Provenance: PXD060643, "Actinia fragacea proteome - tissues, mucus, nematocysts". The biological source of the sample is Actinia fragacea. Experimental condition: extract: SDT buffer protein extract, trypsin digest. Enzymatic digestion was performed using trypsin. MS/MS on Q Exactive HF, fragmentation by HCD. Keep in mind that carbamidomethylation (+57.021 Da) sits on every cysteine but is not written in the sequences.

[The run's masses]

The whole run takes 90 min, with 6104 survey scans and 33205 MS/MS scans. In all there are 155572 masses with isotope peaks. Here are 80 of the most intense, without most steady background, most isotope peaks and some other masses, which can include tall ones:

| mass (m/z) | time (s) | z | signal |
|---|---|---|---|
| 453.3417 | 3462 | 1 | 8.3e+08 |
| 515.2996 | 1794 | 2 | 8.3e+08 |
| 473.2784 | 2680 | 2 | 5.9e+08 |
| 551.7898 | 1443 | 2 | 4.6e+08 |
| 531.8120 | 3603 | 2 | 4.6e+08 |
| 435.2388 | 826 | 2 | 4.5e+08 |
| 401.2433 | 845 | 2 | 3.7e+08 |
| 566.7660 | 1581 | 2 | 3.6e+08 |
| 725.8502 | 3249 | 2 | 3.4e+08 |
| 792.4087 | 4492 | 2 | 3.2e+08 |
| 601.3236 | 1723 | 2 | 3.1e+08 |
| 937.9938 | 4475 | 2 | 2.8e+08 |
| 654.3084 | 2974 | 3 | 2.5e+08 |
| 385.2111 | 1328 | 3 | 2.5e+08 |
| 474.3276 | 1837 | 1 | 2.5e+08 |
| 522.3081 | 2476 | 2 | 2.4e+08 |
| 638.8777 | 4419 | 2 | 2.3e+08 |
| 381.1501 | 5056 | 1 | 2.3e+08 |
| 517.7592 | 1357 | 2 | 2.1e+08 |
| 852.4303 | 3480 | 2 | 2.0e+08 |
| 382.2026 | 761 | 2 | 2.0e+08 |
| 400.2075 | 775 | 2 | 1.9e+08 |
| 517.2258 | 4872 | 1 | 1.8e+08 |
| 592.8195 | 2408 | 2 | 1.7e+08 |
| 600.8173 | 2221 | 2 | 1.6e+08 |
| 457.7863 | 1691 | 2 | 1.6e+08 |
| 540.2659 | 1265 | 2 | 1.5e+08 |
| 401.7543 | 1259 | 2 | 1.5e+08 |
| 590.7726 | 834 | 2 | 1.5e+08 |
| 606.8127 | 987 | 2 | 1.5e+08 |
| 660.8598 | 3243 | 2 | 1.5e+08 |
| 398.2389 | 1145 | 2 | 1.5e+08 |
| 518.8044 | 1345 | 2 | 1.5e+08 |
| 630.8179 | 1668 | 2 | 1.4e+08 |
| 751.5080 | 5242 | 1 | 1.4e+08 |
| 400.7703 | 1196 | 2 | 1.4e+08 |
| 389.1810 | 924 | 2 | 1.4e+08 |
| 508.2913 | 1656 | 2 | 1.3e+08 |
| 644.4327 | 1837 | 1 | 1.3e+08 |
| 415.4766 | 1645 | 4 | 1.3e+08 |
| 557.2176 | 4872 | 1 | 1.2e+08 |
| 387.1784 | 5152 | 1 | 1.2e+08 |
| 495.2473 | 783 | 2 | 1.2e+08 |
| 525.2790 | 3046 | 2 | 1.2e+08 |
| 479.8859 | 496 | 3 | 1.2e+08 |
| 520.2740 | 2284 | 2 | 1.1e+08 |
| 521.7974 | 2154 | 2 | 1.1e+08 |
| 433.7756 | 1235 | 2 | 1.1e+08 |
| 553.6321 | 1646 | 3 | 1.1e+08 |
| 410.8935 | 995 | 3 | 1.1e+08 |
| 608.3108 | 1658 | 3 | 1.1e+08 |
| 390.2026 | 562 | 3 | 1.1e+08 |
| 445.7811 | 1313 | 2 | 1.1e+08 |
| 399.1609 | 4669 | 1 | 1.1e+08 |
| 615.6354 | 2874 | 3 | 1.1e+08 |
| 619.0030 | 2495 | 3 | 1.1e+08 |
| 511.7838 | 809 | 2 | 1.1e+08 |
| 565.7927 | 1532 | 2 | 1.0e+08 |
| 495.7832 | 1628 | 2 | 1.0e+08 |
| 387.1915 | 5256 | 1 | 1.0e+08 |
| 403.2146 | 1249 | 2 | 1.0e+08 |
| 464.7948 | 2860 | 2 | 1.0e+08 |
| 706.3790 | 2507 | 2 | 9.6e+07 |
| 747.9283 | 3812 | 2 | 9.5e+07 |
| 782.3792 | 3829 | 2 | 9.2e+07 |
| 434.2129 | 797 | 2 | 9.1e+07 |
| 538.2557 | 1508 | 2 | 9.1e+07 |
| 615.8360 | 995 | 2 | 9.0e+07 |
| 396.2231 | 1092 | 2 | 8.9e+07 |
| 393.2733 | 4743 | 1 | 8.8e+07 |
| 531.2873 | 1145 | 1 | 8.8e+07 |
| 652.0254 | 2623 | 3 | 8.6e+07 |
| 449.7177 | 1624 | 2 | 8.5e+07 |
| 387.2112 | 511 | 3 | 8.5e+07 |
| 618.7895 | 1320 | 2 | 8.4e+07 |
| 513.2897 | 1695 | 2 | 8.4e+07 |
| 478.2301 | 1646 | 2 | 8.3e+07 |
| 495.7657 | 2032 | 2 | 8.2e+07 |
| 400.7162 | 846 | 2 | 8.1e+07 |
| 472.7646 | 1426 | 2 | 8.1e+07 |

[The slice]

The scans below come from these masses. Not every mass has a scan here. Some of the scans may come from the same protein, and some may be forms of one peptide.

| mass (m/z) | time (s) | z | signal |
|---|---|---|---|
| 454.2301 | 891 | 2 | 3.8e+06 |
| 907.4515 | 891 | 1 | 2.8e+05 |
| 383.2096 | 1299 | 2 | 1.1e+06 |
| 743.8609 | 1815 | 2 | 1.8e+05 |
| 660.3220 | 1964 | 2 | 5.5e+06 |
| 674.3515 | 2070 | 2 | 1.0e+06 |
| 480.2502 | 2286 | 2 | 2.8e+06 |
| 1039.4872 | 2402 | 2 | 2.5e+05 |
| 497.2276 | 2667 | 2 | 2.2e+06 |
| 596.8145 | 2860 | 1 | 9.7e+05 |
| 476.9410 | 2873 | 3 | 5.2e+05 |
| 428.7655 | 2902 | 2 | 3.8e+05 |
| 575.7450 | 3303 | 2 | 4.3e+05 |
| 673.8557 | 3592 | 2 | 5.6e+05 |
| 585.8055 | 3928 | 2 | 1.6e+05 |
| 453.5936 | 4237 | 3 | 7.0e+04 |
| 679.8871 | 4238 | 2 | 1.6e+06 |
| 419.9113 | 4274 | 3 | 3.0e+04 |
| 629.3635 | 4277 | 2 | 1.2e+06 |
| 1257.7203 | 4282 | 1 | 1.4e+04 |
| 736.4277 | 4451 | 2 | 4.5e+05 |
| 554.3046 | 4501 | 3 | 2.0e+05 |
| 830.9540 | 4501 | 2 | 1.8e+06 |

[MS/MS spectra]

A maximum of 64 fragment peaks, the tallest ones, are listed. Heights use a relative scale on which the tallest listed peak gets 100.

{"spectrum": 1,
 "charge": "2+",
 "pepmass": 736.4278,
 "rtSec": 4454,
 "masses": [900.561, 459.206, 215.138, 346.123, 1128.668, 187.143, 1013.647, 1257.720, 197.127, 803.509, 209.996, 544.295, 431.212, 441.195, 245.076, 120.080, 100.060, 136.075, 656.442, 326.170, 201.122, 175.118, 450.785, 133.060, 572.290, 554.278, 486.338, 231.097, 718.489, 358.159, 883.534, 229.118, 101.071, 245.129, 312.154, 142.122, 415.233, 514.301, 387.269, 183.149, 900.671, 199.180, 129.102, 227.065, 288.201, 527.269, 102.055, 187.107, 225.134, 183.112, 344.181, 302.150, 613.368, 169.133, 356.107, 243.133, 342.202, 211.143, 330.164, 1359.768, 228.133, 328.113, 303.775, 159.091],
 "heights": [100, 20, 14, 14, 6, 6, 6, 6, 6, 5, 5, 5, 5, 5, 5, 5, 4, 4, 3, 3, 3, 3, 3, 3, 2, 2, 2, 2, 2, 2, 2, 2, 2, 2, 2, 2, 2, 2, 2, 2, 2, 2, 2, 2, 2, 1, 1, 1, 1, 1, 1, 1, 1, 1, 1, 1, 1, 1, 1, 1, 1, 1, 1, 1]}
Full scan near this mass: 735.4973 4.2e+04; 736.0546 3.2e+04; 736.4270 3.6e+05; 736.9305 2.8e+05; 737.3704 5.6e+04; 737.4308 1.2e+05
ID: LTEDIPFGLVVIR
Assignment confidence: 99%
Close rivals: none found
Source protein: Tauropine dehydrogenase-like (LOC116298753, A0A6P8I762, Actinia tenebrosa)
Ion assignments: y8 = 900.561, b4 = 459.206, b2 = 215.138, int. TED = 346.123, y10 = 1128.668, a2 = 187.143, y9 = 1013.647, y11 = 1257.720, b2-H2O = 197.127, y7 = 803.509, a5 = 544.295, a4 = 431.212, b4-H2O = 441.195, int. ED = 245.076, imm F = 120.080, y6 = 656.442, b3-H2O = 326.170, int. DI-CO = 201.122, y1 = 175.118, y8^2 = 450.785, b5 = 572.290, b5-H2O = 554.278, y4 = 486.338, int. TE = 231.097, int. EDI = 358.159, y8-NH3 = 883.534, int. DI = 229.118, int. PF = 245.129, int. IPFG = 415.233, int. PFGLV = 514.301, y3 = 387.269, int. IP-CO = 183.149, int. ED-H2O = 227.065, y2 = 288.201, imm E = 102.055, b3 = 344.181, int. PFG = 302.150, int. PFGLVV = 613.368, int. IP = 211.143, int. TED-H2O = 328.113

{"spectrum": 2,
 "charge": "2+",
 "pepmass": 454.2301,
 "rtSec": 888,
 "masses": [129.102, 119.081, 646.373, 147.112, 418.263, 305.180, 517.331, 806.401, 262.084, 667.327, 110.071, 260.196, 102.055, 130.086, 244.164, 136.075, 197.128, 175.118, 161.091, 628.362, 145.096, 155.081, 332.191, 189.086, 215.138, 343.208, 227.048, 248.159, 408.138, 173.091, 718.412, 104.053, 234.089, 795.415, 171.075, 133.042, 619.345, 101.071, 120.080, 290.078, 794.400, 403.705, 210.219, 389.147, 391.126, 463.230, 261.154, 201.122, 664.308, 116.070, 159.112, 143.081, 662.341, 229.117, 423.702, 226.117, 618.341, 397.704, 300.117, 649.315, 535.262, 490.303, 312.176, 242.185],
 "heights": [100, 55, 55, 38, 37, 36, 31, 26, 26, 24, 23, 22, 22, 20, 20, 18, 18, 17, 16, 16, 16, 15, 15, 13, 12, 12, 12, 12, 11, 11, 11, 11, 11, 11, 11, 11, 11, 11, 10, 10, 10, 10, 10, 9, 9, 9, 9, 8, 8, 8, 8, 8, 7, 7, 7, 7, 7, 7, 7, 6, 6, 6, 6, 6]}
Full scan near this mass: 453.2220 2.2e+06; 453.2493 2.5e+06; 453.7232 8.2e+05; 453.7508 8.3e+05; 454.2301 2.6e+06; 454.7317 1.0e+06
ID: TCEVLGTK
Assignment confidence: 99%
Close rivals: none found
Source protein: Tauropine dehydrogenase-like (LOC116298753, A0A6P8I762, Actinia tenebrosa)
Ion assignments: y1-H2O = 129.102, y6 = 646.373, y1 = 147.112, y4 = 418.263, y3 = 305.180, y5 = 517.331, y7 = 806.401, b2 = 262.084, imm E = 102.055, y1-NH3 = 130.086, y6-H2O = 628.362, y2 = 248.159, a2 = 234.089, imm C(cam) = 133.042, y7^2 = 403.705, int. CEV = 389.147, b3 = 391.126, y4-NH3^2 = 201.122

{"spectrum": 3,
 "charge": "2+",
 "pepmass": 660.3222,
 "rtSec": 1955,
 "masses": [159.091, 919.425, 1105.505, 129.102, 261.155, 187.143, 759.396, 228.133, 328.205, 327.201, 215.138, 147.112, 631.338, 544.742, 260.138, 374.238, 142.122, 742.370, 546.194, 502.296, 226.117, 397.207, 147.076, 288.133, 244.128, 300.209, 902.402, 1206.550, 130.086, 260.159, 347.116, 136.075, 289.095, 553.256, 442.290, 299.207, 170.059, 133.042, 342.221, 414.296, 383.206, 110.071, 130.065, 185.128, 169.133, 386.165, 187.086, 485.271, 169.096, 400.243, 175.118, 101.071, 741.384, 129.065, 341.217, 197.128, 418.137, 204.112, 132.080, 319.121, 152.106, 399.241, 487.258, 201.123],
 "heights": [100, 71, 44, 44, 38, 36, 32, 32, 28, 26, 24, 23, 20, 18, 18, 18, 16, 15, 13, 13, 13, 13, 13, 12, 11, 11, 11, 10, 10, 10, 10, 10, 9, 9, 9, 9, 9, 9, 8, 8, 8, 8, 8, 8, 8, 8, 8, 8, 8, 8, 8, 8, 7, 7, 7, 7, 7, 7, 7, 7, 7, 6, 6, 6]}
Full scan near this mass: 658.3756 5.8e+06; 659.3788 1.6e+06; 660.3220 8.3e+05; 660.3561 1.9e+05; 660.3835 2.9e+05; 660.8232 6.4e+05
ID: LTWCQEQINK
Assignment confidence: 99%
Close rivals: none found
Source protein: Tauropine dehydrogenase-like (LOC116298753, A0A6P8I762, Actinia tenebrosa)
Ion assignments: imm W = 159.091, y7 = 919.425, y8 = 1105.505, y1-H2O = 129.102, y2 = 261.155, a2 = 187.143, y6 = 759.396, int. IN = 228.133, b2 = 215.138, y1 = 147.112, y5 = 631.338, y8-NH3^2 = 544.742, int. TW-CO = 260.138, y3 = 374.238, y6-NH3 = 742.370, int. CQEQ = 546.194, y4 = 502.296, int. TW = 288.133, y2-NH3 = 244.128, y7-NH3 = 902.402, y9 = 1206.550, y1-NH3 = 130.086, int. WC = 347.116, int. CQ = 289.095, y8^2 = 553.256, imm C(cam) = 133.042, b3-H2O = 383.206, int. QEQ = 386.165, y4-NH3 = 485.271, imm Q = 101.071, y6-H2O = 741.384, b2-H2O = 197.128, int. CQE = 418.137, int. WC-CO = 319.121

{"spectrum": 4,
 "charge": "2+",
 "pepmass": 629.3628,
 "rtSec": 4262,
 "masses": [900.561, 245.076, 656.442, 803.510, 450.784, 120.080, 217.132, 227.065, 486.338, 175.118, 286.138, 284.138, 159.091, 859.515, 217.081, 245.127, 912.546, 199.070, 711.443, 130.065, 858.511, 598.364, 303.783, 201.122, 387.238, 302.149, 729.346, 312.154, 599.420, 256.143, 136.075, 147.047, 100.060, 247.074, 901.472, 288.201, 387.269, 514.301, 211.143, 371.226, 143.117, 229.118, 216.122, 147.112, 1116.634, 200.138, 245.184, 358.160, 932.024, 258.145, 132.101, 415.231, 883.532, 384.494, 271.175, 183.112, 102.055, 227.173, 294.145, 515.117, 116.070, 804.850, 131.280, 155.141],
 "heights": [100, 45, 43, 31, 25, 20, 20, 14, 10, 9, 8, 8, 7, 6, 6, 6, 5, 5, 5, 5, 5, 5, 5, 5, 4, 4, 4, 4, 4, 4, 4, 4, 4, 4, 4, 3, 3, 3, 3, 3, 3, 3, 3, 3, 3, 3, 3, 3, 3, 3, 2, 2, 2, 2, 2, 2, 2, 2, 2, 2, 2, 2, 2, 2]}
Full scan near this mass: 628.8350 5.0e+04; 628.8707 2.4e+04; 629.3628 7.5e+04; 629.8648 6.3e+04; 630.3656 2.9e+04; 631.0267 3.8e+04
Against scan 1, the neutral mass is about 214.13 Da lighter. The peaks in common include scan 1's y1, y2, y3, y4, y6, y7, y8 and y8^2. Shifted by that mass: scan 1's b4 to 245.076 (b2 here), b5 to 358.160 (b3 here).
ID: EDIPFGLVVIR
Assignment confidence: 99%
Close rivals: none found
Source protein: Tauropine dehydrogenase-like (LOC116298753, A0A6P8I762, Actinia tenebrosa)
Ion assignments: y8 = 900.561, b2 = 245.076, y6 = 656.442, y7 = 803.510, y8^2 = 450.784, imm F = 120.080, int. PF-CO = 217.132, b2-H2O = 227.065, y4 = 486.338, y1 = 175.118, a2 = 217.081, int. PF = 245.127, int. DI-CO = 201.122, int. PFG = 302.149, y5 = 599.420, y2 = 288.201, y3 = 387.269, int. PFGLV = 514.301, int. IP = 211.143, int. DI = 229.118, b3 = 358.160, int. IPFG = 415.231, y8-NH3 = 883.532, y2-NH3 = 271.175, a1 = 102.055

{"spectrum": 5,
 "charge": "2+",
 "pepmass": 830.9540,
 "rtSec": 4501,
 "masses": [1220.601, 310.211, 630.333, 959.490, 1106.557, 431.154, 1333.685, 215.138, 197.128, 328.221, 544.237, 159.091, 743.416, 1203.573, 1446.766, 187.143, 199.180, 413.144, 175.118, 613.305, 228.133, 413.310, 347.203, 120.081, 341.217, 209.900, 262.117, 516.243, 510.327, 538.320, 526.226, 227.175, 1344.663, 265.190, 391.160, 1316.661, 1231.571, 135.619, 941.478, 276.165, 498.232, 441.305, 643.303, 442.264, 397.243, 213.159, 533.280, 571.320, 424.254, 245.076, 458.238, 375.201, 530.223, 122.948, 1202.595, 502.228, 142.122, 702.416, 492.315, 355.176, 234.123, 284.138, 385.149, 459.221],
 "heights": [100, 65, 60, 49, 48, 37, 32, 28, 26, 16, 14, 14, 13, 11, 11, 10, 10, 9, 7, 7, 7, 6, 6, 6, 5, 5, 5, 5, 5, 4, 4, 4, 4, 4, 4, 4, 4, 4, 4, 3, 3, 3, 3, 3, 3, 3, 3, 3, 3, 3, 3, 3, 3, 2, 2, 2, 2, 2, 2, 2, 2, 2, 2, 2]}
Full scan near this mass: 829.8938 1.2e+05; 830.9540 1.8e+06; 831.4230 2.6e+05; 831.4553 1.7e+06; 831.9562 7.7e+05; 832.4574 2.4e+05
ID: ITLINFESLPWATR
Assignment confidence: 99%
Close rivals: none found
Source protein: Tauropine dehydrogenase-like (LOC116298753, A0A6P8I762, Actinia tenebrosa)
Ion assignments: y10 = 1220.601, b3-H2O = 310.211, y5 = 630.333, y8 = 959.490, y9 = 1106.557, y11 = 1333.685, b2 = 215.138, b2-H2O = 197.128, b3 = 328.221, imm W = 159.091, y6 = 743.416, y10-NH3 = 1203.573, y12 = 1446.766, a2 = 187.143, int. LI-CO = 199.180, y1 = 175.118, y5-NH3 = 613.305, int. IN = 228.133, a4 = 413.310, y3 = 347.203, imm F = 120.081, int. LIN = 341.217, int. NF = 262.117, b5-NH3 = 538.320, int. LI = 227.175, int. NFE = 391.160, y11-NH3 = 1316.661, y8-H2O = 941.478, y2 = 276.165, b4 = 441.305, int. TLIN = 442.264, y4 = 533.280, int. INF = 375.201, y10-H2O = 1202.595, b6 = 702.416, int. PWA = 355.176, int. NF-CO = 234.123, int. PW = 284.138

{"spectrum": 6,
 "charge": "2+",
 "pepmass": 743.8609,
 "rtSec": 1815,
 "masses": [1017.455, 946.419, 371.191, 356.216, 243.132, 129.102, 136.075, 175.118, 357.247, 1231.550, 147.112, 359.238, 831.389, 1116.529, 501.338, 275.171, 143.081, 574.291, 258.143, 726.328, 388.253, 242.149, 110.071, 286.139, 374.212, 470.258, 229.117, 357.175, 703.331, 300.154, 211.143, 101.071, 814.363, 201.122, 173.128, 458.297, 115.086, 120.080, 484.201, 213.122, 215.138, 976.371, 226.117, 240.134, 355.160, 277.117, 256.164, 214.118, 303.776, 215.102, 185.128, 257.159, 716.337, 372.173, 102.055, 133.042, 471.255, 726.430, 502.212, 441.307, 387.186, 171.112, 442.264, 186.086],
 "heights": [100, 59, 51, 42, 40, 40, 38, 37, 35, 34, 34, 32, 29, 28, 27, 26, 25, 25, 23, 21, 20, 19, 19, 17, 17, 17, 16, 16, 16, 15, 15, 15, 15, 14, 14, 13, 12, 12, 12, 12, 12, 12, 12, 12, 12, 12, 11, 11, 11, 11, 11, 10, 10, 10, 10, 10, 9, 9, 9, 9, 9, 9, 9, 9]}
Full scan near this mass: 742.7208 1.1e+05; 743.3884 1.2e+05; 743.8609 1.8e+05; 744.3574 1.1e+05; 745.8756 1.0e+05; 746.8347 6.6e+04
ID: AALDVADQEAEAQR
Assignment confidence: 99%
Close rivals: none found
Source protein: Sperm flagellar protein 2-like (LOC116297120, A0A6P8I0A0, Actinia tenebrosa)
Ion assignments: y9 = 1017.455, y8 = 946.419, b4 = 371.191, y1 = 175.118, y11 = 1231.550, y7 = 831.389, y10 = 1116.529, b2 = 143.081, y5 = 574.291, int. DVA = 286.139, y3 = 374.212, b5 = 470.258, y6 = 703.331, int. ALD = 300.154, imm Q = 101.071, y7-NH3 = 814.363, a2 = 115.086, b3 = 256.164, imm E = 102.055, a5 = 442.264

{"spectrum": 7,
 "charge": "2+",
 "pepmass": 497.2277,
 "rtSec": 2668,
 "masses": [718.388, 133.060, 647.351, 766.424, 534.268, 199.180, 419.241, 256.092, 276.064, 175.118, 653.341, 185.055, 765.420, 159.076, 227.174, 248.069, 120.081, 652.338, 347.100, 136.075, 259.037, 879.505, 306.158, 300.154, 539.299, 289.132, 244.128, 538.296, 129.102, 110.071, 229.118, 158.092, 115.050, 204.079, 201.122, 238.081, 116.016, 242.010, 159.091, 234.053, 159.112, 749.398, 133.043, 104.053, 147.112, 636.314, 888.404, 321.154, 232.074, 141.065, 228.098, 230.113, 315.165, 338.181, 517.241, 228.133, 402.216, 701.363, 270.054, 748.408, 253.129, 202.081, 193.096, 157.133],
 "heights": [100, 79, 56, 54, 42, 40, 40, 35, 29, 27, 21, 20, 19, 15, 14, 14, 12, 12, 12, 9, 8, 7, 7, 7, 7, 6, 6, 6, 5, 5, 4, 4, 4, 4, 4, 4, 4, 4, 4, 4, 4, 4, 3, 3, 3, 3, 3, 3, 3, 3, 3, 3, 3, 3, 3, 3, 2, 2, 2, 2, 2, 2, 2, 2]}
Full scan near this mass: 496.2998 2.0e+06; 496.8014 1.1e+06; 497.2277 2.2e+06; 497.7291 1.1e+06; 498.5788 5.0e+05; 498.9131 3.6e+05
ID: DCALDLMR
Assignment confidence: 99%
Close rivals: none found
Source protein: F-actin-capping protein subunit beta (LOC116303685, A0A6P8IPY4, Actinia tenebrosa)
Ion assignments: y6 = 718.388, y5 = 647.351, y4 = 534.268, y3 = 419.241, b2 = 276.064, y1 = 175.118, a2 = 248.069, b3 = 347.100, y2 = 306.158, int. ALD = 300.154, y2-NH3 = 289.132, int. LD = 229.118, y1-NH3 = 158.092, int. CA-CO = 204.079, int. LD-CO = 201.122, imm C(cam) = 133.043, imm M = 104.053, int. CA = 232.074, y4-NH3 = 517.241, y3-NH3 = 402.216, y6-NH3 = 701.363

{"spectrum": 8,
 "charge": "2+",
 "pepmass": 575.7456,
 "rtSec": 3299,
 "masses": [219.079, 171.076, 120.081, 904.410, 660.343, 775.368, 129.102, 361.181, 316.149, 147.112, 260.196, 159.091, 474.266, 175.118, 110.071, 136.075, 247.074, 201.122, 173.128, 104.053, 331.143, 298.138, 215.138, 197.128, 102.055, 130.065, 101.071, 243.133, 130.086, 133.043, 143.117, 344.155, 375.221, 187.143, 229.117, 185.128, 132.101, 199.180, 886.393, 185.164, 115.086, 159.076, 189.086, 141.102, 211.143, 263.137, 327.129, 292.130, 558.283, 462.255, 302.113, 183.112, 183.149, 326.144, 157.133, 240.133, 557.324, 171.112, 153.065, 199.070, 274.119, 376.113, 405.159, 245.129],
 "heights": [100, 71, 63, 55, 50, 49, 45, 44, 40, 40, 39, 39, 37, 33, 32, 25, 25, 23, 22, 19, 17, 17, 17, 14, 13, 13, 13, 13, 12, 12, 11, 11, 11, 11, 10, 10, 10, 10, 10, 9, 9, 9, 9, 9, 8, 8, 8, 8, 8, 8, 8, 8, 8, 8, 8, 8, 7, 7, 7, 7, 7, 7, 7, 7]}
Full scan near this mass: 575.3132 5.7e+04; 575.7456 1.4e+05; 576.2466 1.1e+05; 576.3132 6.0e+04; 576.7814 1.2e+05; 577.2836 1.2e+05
ID: DMEDWLGER
Assignment confidence: 99%
Close rivals: none found
Source protein: Sperm flagellar protein 2-like (LOC116297120, A0A6P8I0A0, Actinia tenebrosa)
Ion assignments: a2 = 219.079, y7 = 904.410, y5 = 660.343, y6 = 775.368, y3 = 361.181, imm W = 159.091, y4 = 474.266, y1 = 175.118, b2 = 247.074, imm M = 104.053, imm E = 102.055, y3-NH3 = 344.155, y7-H2O = 886.393, b3 = 376.113

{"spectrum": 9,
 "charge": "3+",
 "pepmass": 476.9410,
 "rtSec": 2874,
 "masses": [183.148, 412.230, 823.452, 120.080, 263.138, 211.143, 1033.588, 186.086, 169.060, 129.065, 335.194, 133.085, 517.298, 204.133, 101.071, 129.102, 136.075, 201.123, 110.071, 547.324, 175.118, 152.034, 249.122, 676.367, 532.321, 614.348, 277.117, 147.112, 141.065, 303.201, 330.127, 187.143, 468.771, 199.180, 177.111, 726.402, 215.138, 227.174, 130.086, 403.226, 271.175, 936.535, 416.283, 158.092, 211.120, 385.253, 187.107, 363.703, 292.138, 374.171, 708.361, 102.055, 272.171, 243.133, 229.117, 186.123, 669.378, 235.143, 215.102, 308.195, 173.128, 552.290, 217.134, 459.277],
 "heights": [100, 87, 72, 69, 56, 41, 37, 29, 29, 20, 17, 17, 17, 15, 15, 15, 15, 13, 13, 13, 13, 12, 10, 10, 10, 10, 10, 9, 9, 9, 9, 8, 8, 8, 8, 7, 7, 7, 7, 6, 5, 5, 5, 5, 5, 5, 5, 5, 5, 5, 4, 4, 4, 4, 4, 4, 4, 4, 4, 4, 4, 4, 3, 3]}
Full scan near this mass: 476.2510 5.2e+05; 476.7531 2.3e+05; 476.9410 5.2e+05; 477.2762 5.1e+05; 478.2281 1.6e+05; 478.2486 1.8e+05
ID: GQPIPLPGHFLPR
Assignment confidence: 99%
Close rivals: none found
Source protein: Testican-3-like (LOC116297611, A0A6P8I9D4, Actinia tenebrosa)
Ion assignments: int. PI-CO = 183.148, y7^2 = 412.230, y7 = 823.452, imm F = 120.080, int. PI = 211.143, y9 = 1033.588, b2 = 186.086, b2-NH3 = 169.060, y5^2 = 335.194, y9^2 = 517.298, imm Q = 101.071, imm H = 110.071, y1 = 175.118, y4 = 532.321, y8^2 = 468.771, y6 = 726.402, y8 = 936.535, a2 = 158.092, y3 = 385.253, y6^2 = 363.703, int. PGH = 292.138, y2 = 272.171, y5 = 669.378, int. PIP = 308.195, int. PGHFL = 552.290

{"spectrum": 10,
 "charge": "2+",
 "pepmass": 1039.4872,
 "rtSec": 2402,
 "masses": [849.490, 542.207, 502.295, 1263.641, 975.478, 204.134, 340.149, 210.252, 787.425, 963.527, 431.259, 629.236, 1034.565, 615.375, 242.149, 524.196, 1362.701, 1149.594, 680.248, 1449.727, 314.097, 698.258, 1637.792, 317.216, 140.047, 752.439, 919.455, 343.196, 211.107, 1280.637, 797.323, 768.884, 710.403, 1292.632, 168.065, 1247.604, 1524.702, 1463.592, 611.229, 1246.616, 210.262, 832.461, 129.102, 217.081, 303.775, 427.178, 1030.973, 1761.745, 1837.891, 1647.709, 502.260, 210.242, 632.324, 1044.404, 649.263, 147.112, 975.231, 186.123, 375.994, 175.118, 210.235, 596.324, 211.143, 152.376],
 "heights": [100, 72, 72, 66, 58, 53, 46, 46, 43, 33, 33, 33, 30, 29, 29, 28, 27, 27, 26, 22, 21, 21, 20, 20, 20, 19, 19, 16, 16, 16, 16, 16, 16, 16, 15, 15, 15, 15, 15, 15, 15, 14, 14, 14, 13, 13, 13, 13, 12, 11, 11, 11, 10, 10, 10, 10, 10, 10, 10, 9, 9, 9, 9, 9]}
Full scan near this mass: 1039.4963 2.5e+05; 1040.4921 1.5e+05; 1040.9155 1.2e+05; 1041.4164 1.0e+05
ID: [Gln->pyro-Glu]-QVESDSSVNDANPHIANIGK
Assignment confidence: 99%
Close rivals: none found
Source protein: F-actin-capping protein subunit beta (LOC116303685, A0A6P8IPY4, Actinia tenebrosa)
Ion assignments: y8 = 849.490, b5 = 542.207, y5 = 502.295, y12 = 1263.641, y2 = 204.134, b3 = 340.149, y9 = 963.527, y4 = 431.259, b6 = 629.236, y10 = 1034.565, y6 = 615.375, b5-H2O = 524.196, y13 = 1362.701, y11 = 1149.594, y14 = 1449.727, b7-H2O = 698.258, y3 = 317.216, y7 = 752.439, b2 = 211.107, b8-H2O = 797.323, y15^2 = 768.884, b14 = 1463.592, b6-H2O = 611.229, y12-NH3 = 1246.616, y8-NH3 = 832.461, y1-H2O = 129.102, int. ES = 217.081, b4 = 427.178, precursor-NH3^2 = 1030.973, b17 = 1761.745, b16 = 1647.709, y12^2 = 632.324, b10 = 1044.404, y1 = 147.112, y2-H2O = 186.123
Another precursor seems to contribute: LQTVLDESYKDPTNLQSK, charge 2, m/z 1040.03; its peaks: b2 = 242.149, b3 = 343.196, y7 = 787.425, y11 = 1280.637, b11 = 1292.632, y13 = 1524.702, y14 = 1637.792

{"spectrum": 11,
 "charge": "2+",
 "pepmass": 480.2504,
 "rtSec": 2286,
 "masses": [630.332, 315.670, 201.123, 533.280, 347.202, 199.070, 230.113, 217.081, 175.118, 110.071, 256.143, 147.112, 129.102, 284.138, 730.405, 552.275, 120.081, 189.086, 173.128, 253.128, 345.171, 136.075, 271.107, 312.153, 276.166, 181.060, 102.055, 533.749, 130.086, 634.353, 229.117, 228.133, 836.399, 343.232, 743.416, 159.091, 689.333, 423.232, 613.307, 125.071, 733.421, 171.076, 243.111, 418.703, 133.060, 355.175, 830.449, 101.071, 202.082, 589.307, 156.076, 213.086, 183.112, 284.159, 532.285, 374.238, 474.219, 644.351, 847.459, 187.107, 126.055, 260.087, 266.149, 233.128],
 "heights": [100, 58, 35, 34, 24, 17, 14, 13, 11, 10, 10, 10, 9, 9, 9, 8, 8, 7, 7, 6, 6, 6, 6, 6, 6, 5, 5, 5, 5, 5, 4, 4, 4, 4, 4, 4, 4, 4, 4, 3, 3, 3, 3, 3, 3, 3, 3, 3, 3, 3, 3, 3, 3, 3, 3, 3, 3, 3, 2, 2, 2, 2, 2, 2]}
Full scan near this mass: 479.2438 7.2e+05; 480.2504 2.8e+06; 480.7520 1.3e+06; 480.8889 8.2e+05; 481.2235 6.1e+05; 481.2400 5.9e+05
Relative to scan 5, the neutral mass is about 701.41 Da lighter. Shared peaks include scan 5's y1, y2, y3, y4, y5 and y6.
ID: ESLPWATR
Assignment confidence: 99%
Close rivals: none found
Source protein: Tauropine dehydrogenase-like (LOC116298753, A0A6P8I762, Actinia tenebrosa)
Ion assignments: y5 = 630.332, y5^2 = 315.670, int. SL = 201.123, y4 = 533.280, y3 = 347.202, b2-H2O = 199.070, b2 = 217.081, y1 = 175.118, int. PW-CO = 256.143, int. PW = 284.138, a2 = 189.086, int. SL-CO = 173.128, b3-H2O = 312.153, y2 = 276.166, a1 = 102.055, y6 = 743.416, imm W = 159.091, int. PWA = 355.175, y7 = 830.449, int. SL-H2O = 183.112

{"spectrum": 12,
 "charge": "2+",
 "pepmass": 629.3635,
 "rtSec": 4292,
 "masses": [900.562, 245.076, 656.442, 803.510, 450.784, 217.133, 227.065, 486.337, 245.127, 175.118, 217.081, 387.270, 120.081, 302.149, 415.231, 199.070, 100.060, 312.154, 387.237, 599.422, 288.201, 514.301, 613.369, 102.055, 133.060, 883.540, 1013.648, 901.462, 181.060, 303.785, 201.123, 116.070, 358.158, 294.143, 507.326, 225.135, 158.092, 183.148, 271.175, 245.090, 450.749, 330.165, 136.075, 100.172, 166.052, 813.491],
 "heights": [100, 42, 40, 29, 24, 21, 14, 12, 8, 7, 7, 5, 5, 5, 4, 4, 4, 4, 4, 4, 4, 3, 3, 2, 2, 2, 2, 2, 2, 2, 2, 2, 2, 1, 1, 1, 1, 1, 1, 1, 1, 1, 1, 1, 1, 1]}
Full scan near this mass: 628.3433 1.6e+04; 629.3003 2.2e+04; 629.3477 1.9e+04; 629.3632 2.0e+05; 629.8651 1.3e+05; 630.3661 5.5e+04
Same precursor as scan 4. Shared peaks include scan 4's y2, y3, y4, y5, y6, y7, y8 and y8^2.
ID: EDIPFGLVVIR
Assignment confidence: 99%
Close rivals: none found
Source protein: Tauropine dehydrogenase-like (LOC116298753, A0A6P8I762, Actinia tenebrosa)
Ion assignments: y8 = 900.562, b2 = 245.076, y6 = 656.442, y7 = 803.510, y8^2 = 450.784, int. PF-CO = 217.133, b2-H2O = 227.065, y4 = 486.337, int. PF = 245.127, y1 = 175.118, a2 = 217.081, y3 = 387.270, imm F = 120.081, int. PFG = 302.149, int. IPFG = 415.231, y5 = 599.422, y2 = 288.201, int. PFGLV = 514.301, int. PFGLVV = 613.369, a1 = 102.055, y8-NH3 = 883.540, y9 = 1013.648, b3 = 358.158, y9^2 = 507.326, y1-NH3 = 158.092, y2-NH3 = 271.175, a3 = 330.165

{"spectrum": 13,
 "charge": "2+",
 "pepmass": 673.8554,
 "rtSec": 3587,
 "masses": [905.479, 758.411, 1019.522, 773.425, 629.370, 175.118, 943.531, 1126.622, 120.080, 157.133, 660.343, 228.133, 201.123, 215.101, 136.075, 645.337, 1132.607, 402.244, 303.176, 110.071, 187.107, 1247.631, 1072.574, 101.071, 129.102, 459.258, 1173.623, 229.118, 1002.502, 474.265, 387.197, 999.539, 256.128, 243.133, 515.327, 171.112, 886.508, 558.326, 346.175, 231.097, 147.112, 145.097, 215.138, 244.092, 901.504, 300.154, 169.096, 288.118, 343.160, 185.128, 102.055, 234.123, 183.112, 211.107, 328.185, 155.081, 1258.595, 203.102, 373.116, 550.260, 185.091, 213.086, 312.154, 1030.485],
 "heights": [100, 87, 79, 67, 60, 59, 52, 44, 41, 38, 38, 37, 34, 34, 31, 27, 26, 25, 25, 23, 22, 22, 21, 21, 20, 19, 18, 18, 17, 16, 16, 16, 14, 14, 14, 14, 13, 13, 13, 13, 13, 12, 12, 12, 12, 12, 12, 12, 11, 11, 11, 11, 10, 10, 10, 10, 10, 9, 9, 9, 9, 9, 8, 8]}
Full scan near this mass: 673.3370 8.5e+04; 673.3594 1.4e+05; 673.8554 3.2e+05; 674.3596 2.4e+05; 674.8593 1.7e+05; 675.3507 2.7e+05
ID: VDLNFENLVQR
Assignment confidence: 99%
Close rivals: none found
Source protein: Sperm flagellar protein 2-like (LOC116297120, A0A6P8I0A0, Actinia tenebrosa)
Ion assignments: y7 = 905.479, y6 = 758.411, y8 = 1019.522, y5 = 629.370, y1 = 175.118, imm F = 120.080, int. LN = 228.133, int. DL-CO = 201.123, b2 = 215.101, y9 = 1132.607, y3 = 402.244, y2 = 303.176, a2 = 187.107, y10 = 1247.631, imm Q = 101.071, int. DL = 229.118, y8-NH3 = 1002.502, y4 = 515.327, int. EN = 244.092, int. DLN = 343.160, imm E = 102.055, b3 = 328.185

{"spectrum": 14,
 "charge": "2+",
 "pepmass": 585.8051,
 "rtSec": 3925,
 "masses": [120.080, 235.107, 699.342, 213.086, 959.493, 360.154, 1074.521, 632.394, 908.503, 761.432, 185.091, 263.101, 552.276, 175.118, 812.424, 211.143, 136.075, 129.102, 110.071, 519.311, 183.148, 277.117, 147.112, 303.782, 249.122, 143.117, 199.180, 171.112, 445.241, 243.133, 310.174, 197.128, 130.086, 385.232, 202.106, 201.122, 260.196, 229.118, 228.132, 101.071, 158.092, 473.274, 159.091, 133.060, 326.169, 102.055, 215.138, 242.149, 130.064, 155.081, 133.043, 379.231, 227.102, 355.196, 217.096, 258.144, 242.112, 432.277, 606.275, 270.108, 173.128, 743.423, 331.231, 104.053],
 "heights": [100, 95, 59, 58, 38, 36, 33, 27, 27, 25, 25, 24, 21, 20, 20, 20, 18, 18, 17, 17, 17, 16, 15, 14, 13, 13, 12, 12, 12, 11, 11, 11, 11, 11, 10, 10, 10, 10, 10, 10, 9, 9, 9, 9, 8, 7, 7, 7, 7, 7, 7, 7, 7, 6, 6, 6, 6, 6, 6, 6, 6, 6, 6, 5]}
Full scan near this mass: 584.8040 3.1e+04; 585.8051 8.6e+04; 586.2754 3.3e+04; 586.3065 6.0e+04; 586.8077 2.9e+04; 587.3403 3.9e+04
ID: DFFELSTAIK
Assignment confidence: 99%
Close rivals: none found
Source protein: Collagen alpha-1(XXV) chain-like (LOC116295827, A0A6P8HW93, Actinia tenebrosa)
Ion assignments: imm F = 120.080, a2 = 235.107, y6 = 632.394, y8 = 908.503, y7 = 761.432, b2 = 263.101, y1-H2O = 129.102, y5 = 519.311, y1 = 147.112, y1-NH3 = 130.086, y2 = 260.196, imm E = 102.055, y4 = 432.277, y7-H2O = 743.423, y3 = 331.231

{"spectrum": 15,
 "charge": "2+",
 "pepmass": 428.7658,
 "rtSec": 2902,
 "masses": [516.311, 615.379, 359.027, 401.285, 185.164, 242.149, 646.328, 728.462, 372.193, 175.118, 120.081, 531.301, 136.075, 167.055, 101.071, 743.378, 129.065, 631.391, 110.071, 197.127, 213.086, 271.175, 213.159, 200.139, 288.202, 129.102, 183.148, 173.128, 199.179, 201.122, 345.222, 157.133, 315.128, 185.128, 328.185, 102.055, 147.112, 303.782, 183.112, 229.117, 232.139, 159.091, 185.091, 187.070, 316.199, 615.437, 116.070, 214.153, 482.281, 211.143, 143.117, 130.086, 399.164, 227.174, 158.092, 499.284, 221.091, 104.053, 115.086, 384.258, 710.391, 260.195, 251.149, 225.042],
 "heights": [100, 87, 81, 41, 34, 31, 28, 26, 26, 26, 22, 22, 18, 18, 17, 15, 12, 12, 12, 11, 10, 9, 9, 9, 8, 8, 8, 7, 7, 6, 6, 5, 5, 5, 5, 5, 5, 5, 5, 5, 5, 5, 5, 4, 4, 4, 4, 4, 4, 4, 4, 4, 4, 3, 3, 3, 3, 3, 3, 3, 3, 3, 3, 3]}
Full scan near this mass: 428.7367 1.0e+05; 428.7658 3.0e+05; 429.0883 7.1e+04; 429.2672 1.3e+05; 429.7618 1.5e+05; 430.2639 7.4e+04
ID: GALVDILR
Assignment confidence: 98%
Close rivals: none found
Source protein: CLIP-associating protein 1-like isoform X1 (LOC116301810, A0A6P8IK23, Actinia tenebrosa)
Ion assignments: y4 = 516.311, y5 = 615.379, y3 = 401.285, int. LV-CO = 185.164, b3 = 242.149, y6 = 728.462, y1 = 175.118, a2 = 101.071, b2 = 129.065, y2-NH3 = 271.175, int. LV = 213.159, y2 = 288.202, int. IL-CO = 199.179, int. DI-CO = 201.122, int. AL-CO = 157.133, int. AL = 185.128, int. LVD = 328.185, int. DI = 229.117, a3 = 214.153, int. IL = 227.174, y1-NH3 = 158.092, y4-NH3 = 499.284, y3-NH3 = 384.258

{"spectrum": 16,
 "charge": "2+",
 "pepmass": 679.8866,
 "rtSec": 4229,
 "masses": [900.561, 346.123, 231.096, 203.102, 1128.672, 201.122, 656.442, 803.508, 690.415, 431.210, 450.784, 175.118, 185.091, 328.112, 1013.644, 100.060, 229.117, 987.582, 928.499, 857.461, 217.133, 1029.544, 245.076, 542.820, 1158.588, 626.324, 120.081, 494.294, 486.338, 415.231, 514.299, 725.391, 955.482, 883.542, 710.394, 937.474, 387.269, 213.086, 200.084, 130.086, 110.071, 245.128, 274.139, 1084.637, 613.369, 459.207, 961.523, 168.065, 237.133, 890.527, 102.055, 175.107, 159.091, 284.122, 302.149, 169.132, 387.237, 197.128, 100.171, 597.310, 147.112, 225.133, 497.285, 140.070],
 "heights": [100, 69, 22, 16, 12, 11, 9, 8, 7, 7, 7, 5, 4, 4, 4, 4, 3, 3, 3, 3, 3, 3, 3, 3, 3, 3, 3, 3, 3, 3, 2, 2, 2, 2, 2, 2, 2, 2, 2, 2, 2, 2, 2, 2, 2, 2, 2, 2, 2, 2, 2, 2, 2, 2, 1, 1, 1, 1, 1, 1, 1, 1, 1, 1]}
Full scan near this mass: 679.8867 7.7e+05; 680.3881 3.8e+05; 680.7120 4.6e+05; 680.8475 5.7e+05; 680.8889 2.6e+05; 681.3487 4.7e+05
Against scan 12, this peptide measures about 101.05 Da heavier. Shared peaks include that scan's y1, y3, y4, y6, y7, y8, y8^2 and y9. Shifted by that mass: scan 12's b2 to 346.123 (b3 here), b3 to 459.207 (b4 here).
ID: TEDIPFGLVVIR
Assignment confidence: 99%
Close rivals: none found
Source protein: Tauropine dehydrogenase-like (LOC116298753, A0A6P8I762, Actinia tenebrosa)
Ion assignments: y8 = 900.561, b3 = 346.123, b2 = 231.096, a2 = 203.102, y10 = 1128.672, int. DI-CO = 201.122, y6 = 656.442, y7 = 803.508, a4 = 431.210, y8^2 = 450.784, y1 = 175.118, b3-H2O = 328.112, y9 = 1013.644, int. DI = 229.117, int. PF-CO = 217.133, int. ED = 245.076, imm F = 120.081, y4 = 486.338, int. IPFG = 415.231, int. PFGLV = 514.299, y8-NH3 = 883.542, y3 = 387.269, b2-H2O = 213.086, int. PF = 245.128, int. PFGLVV = 613.369, b4 = 459.207, imm E = 102.055, int. PFG = 302.149

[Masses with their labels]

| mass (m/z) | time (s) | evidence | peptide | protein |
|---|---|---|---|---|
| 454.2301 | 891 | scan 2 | TCEVLGTK | Tauropine dehydrogenase-like (A0A6P8I762) |
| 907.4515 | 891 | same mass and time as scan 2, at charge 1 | TCEVLGTK | Tauropine dehydrogenase-like (A0A6P8I762) |
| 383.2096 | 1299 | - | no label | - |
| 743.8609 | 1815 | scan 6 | AALDVADQEAEAQR | Sperm flagellar protein 2-like (A0A6P8I0A0) |
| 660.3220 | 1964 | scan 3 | LTWCQEQINK | Tauropine dehydrogenase-like (A0A6P8I762) |
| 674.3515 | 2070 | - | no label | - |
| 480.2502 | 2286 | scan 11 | ESLPWATR | Tauropine dehydrogenase-like (A0A6P8I762) |
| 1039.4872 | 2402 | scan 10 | [Gln->pyro-Glu]-QVESDSSVNDANPHIANIGK | F-actin-capping protein subunit beta (A0A6P8IPY4) |
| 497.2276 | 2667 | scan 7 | DCALDLMR | F-actin-capping protein subunit beta (A0A6P8IPY4) |
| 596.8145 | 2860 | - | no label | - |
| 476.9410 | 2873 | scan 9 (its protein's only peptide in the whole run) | GQPIPLPGHFLPR | Testican-3-like (A0A6P8I9D4) (rests on one peptide) |
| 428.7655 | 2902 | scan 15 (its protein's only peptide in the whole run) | GALVDILR | CLIP-associating protein 1-like isoform X1 (A0A6P8IK23) (rests on one peptide) |
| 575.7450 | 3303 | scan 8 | DMEDWLGER | Sperm flagellar protein 2-like (A0A6P8I0A0) |
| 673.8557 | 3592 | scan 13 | VDLNFENLVQR | Sperm flagellar protein 2-like (A0A6P8I0A0) |
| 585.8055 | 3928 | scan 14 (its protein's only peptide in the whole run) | DFFELSTAIK | Collagen alpha-1(XXV) chain-like (A0A6P8HW93) (rests on one peptide) |
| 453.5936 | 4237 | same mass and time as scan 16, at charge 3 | TEDIPFGLVVIR | Tauropine dehydrogenase-like (A0A6P8I762) |
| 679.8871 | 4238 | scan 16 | TEDIPFGLVVIR | Tauropine dehydrogenase-like (A0A6P8I762) |
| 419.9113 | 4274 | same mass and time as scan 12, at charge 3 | EDIPFGLVVIR | Tauropine dehydrogenase-like (A0A6P8I762) |
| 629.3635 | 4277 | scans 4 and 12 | EDIPFGLVVIR | Tauropine dehydrogenase-like (A0A6P8I762) |
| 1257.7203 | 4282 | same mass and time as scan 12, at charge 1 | EDIPFGLVVIR | Tauropine dehydrogenase-like (A0A6P8I762) |
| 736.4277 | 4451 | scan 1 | LTEDIPFGLVVIR | Tauropine dehydrogenase-like (A0A6P8I762) |
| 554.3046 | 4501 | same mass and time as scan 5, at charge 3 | ITLINFESLPWATR | Tauropine dehydrogenase-like (A0A6P8I762) |
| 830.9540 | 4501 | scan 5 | ITLINFESLPWATR | Tauropine dehydrogenase-like (A0A6P8I762) |

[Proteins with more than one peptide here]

- Scans 1, 2, 3, 4, 5, 11, 12 and 16: 7 peptides of Tauropine dehydrogenase-like (LOC116298753, A0A6P8I762, Actinia tenebrosa). These scans cover residues 140-153, 160-167, 334-346 and 363-372 of its 405 residues.
- Scans 6, 8 and 13: 3 peptides of Sperm flagellar protein 2-like (LOC116297120, A0A6P8I0A0, Actinia tenebrosa). These scans cover residues 148-158, 1446-1459 and 1566-1574 of its 1966 residues.
- Scans 7 and 10: 2 peptides of F-actin-capping protein subunit beta (LOC116303685, A0A6P8IPY4, Actinia tenebrosa). These scans cover residues 19-26 and 208-227 of its 283 residues.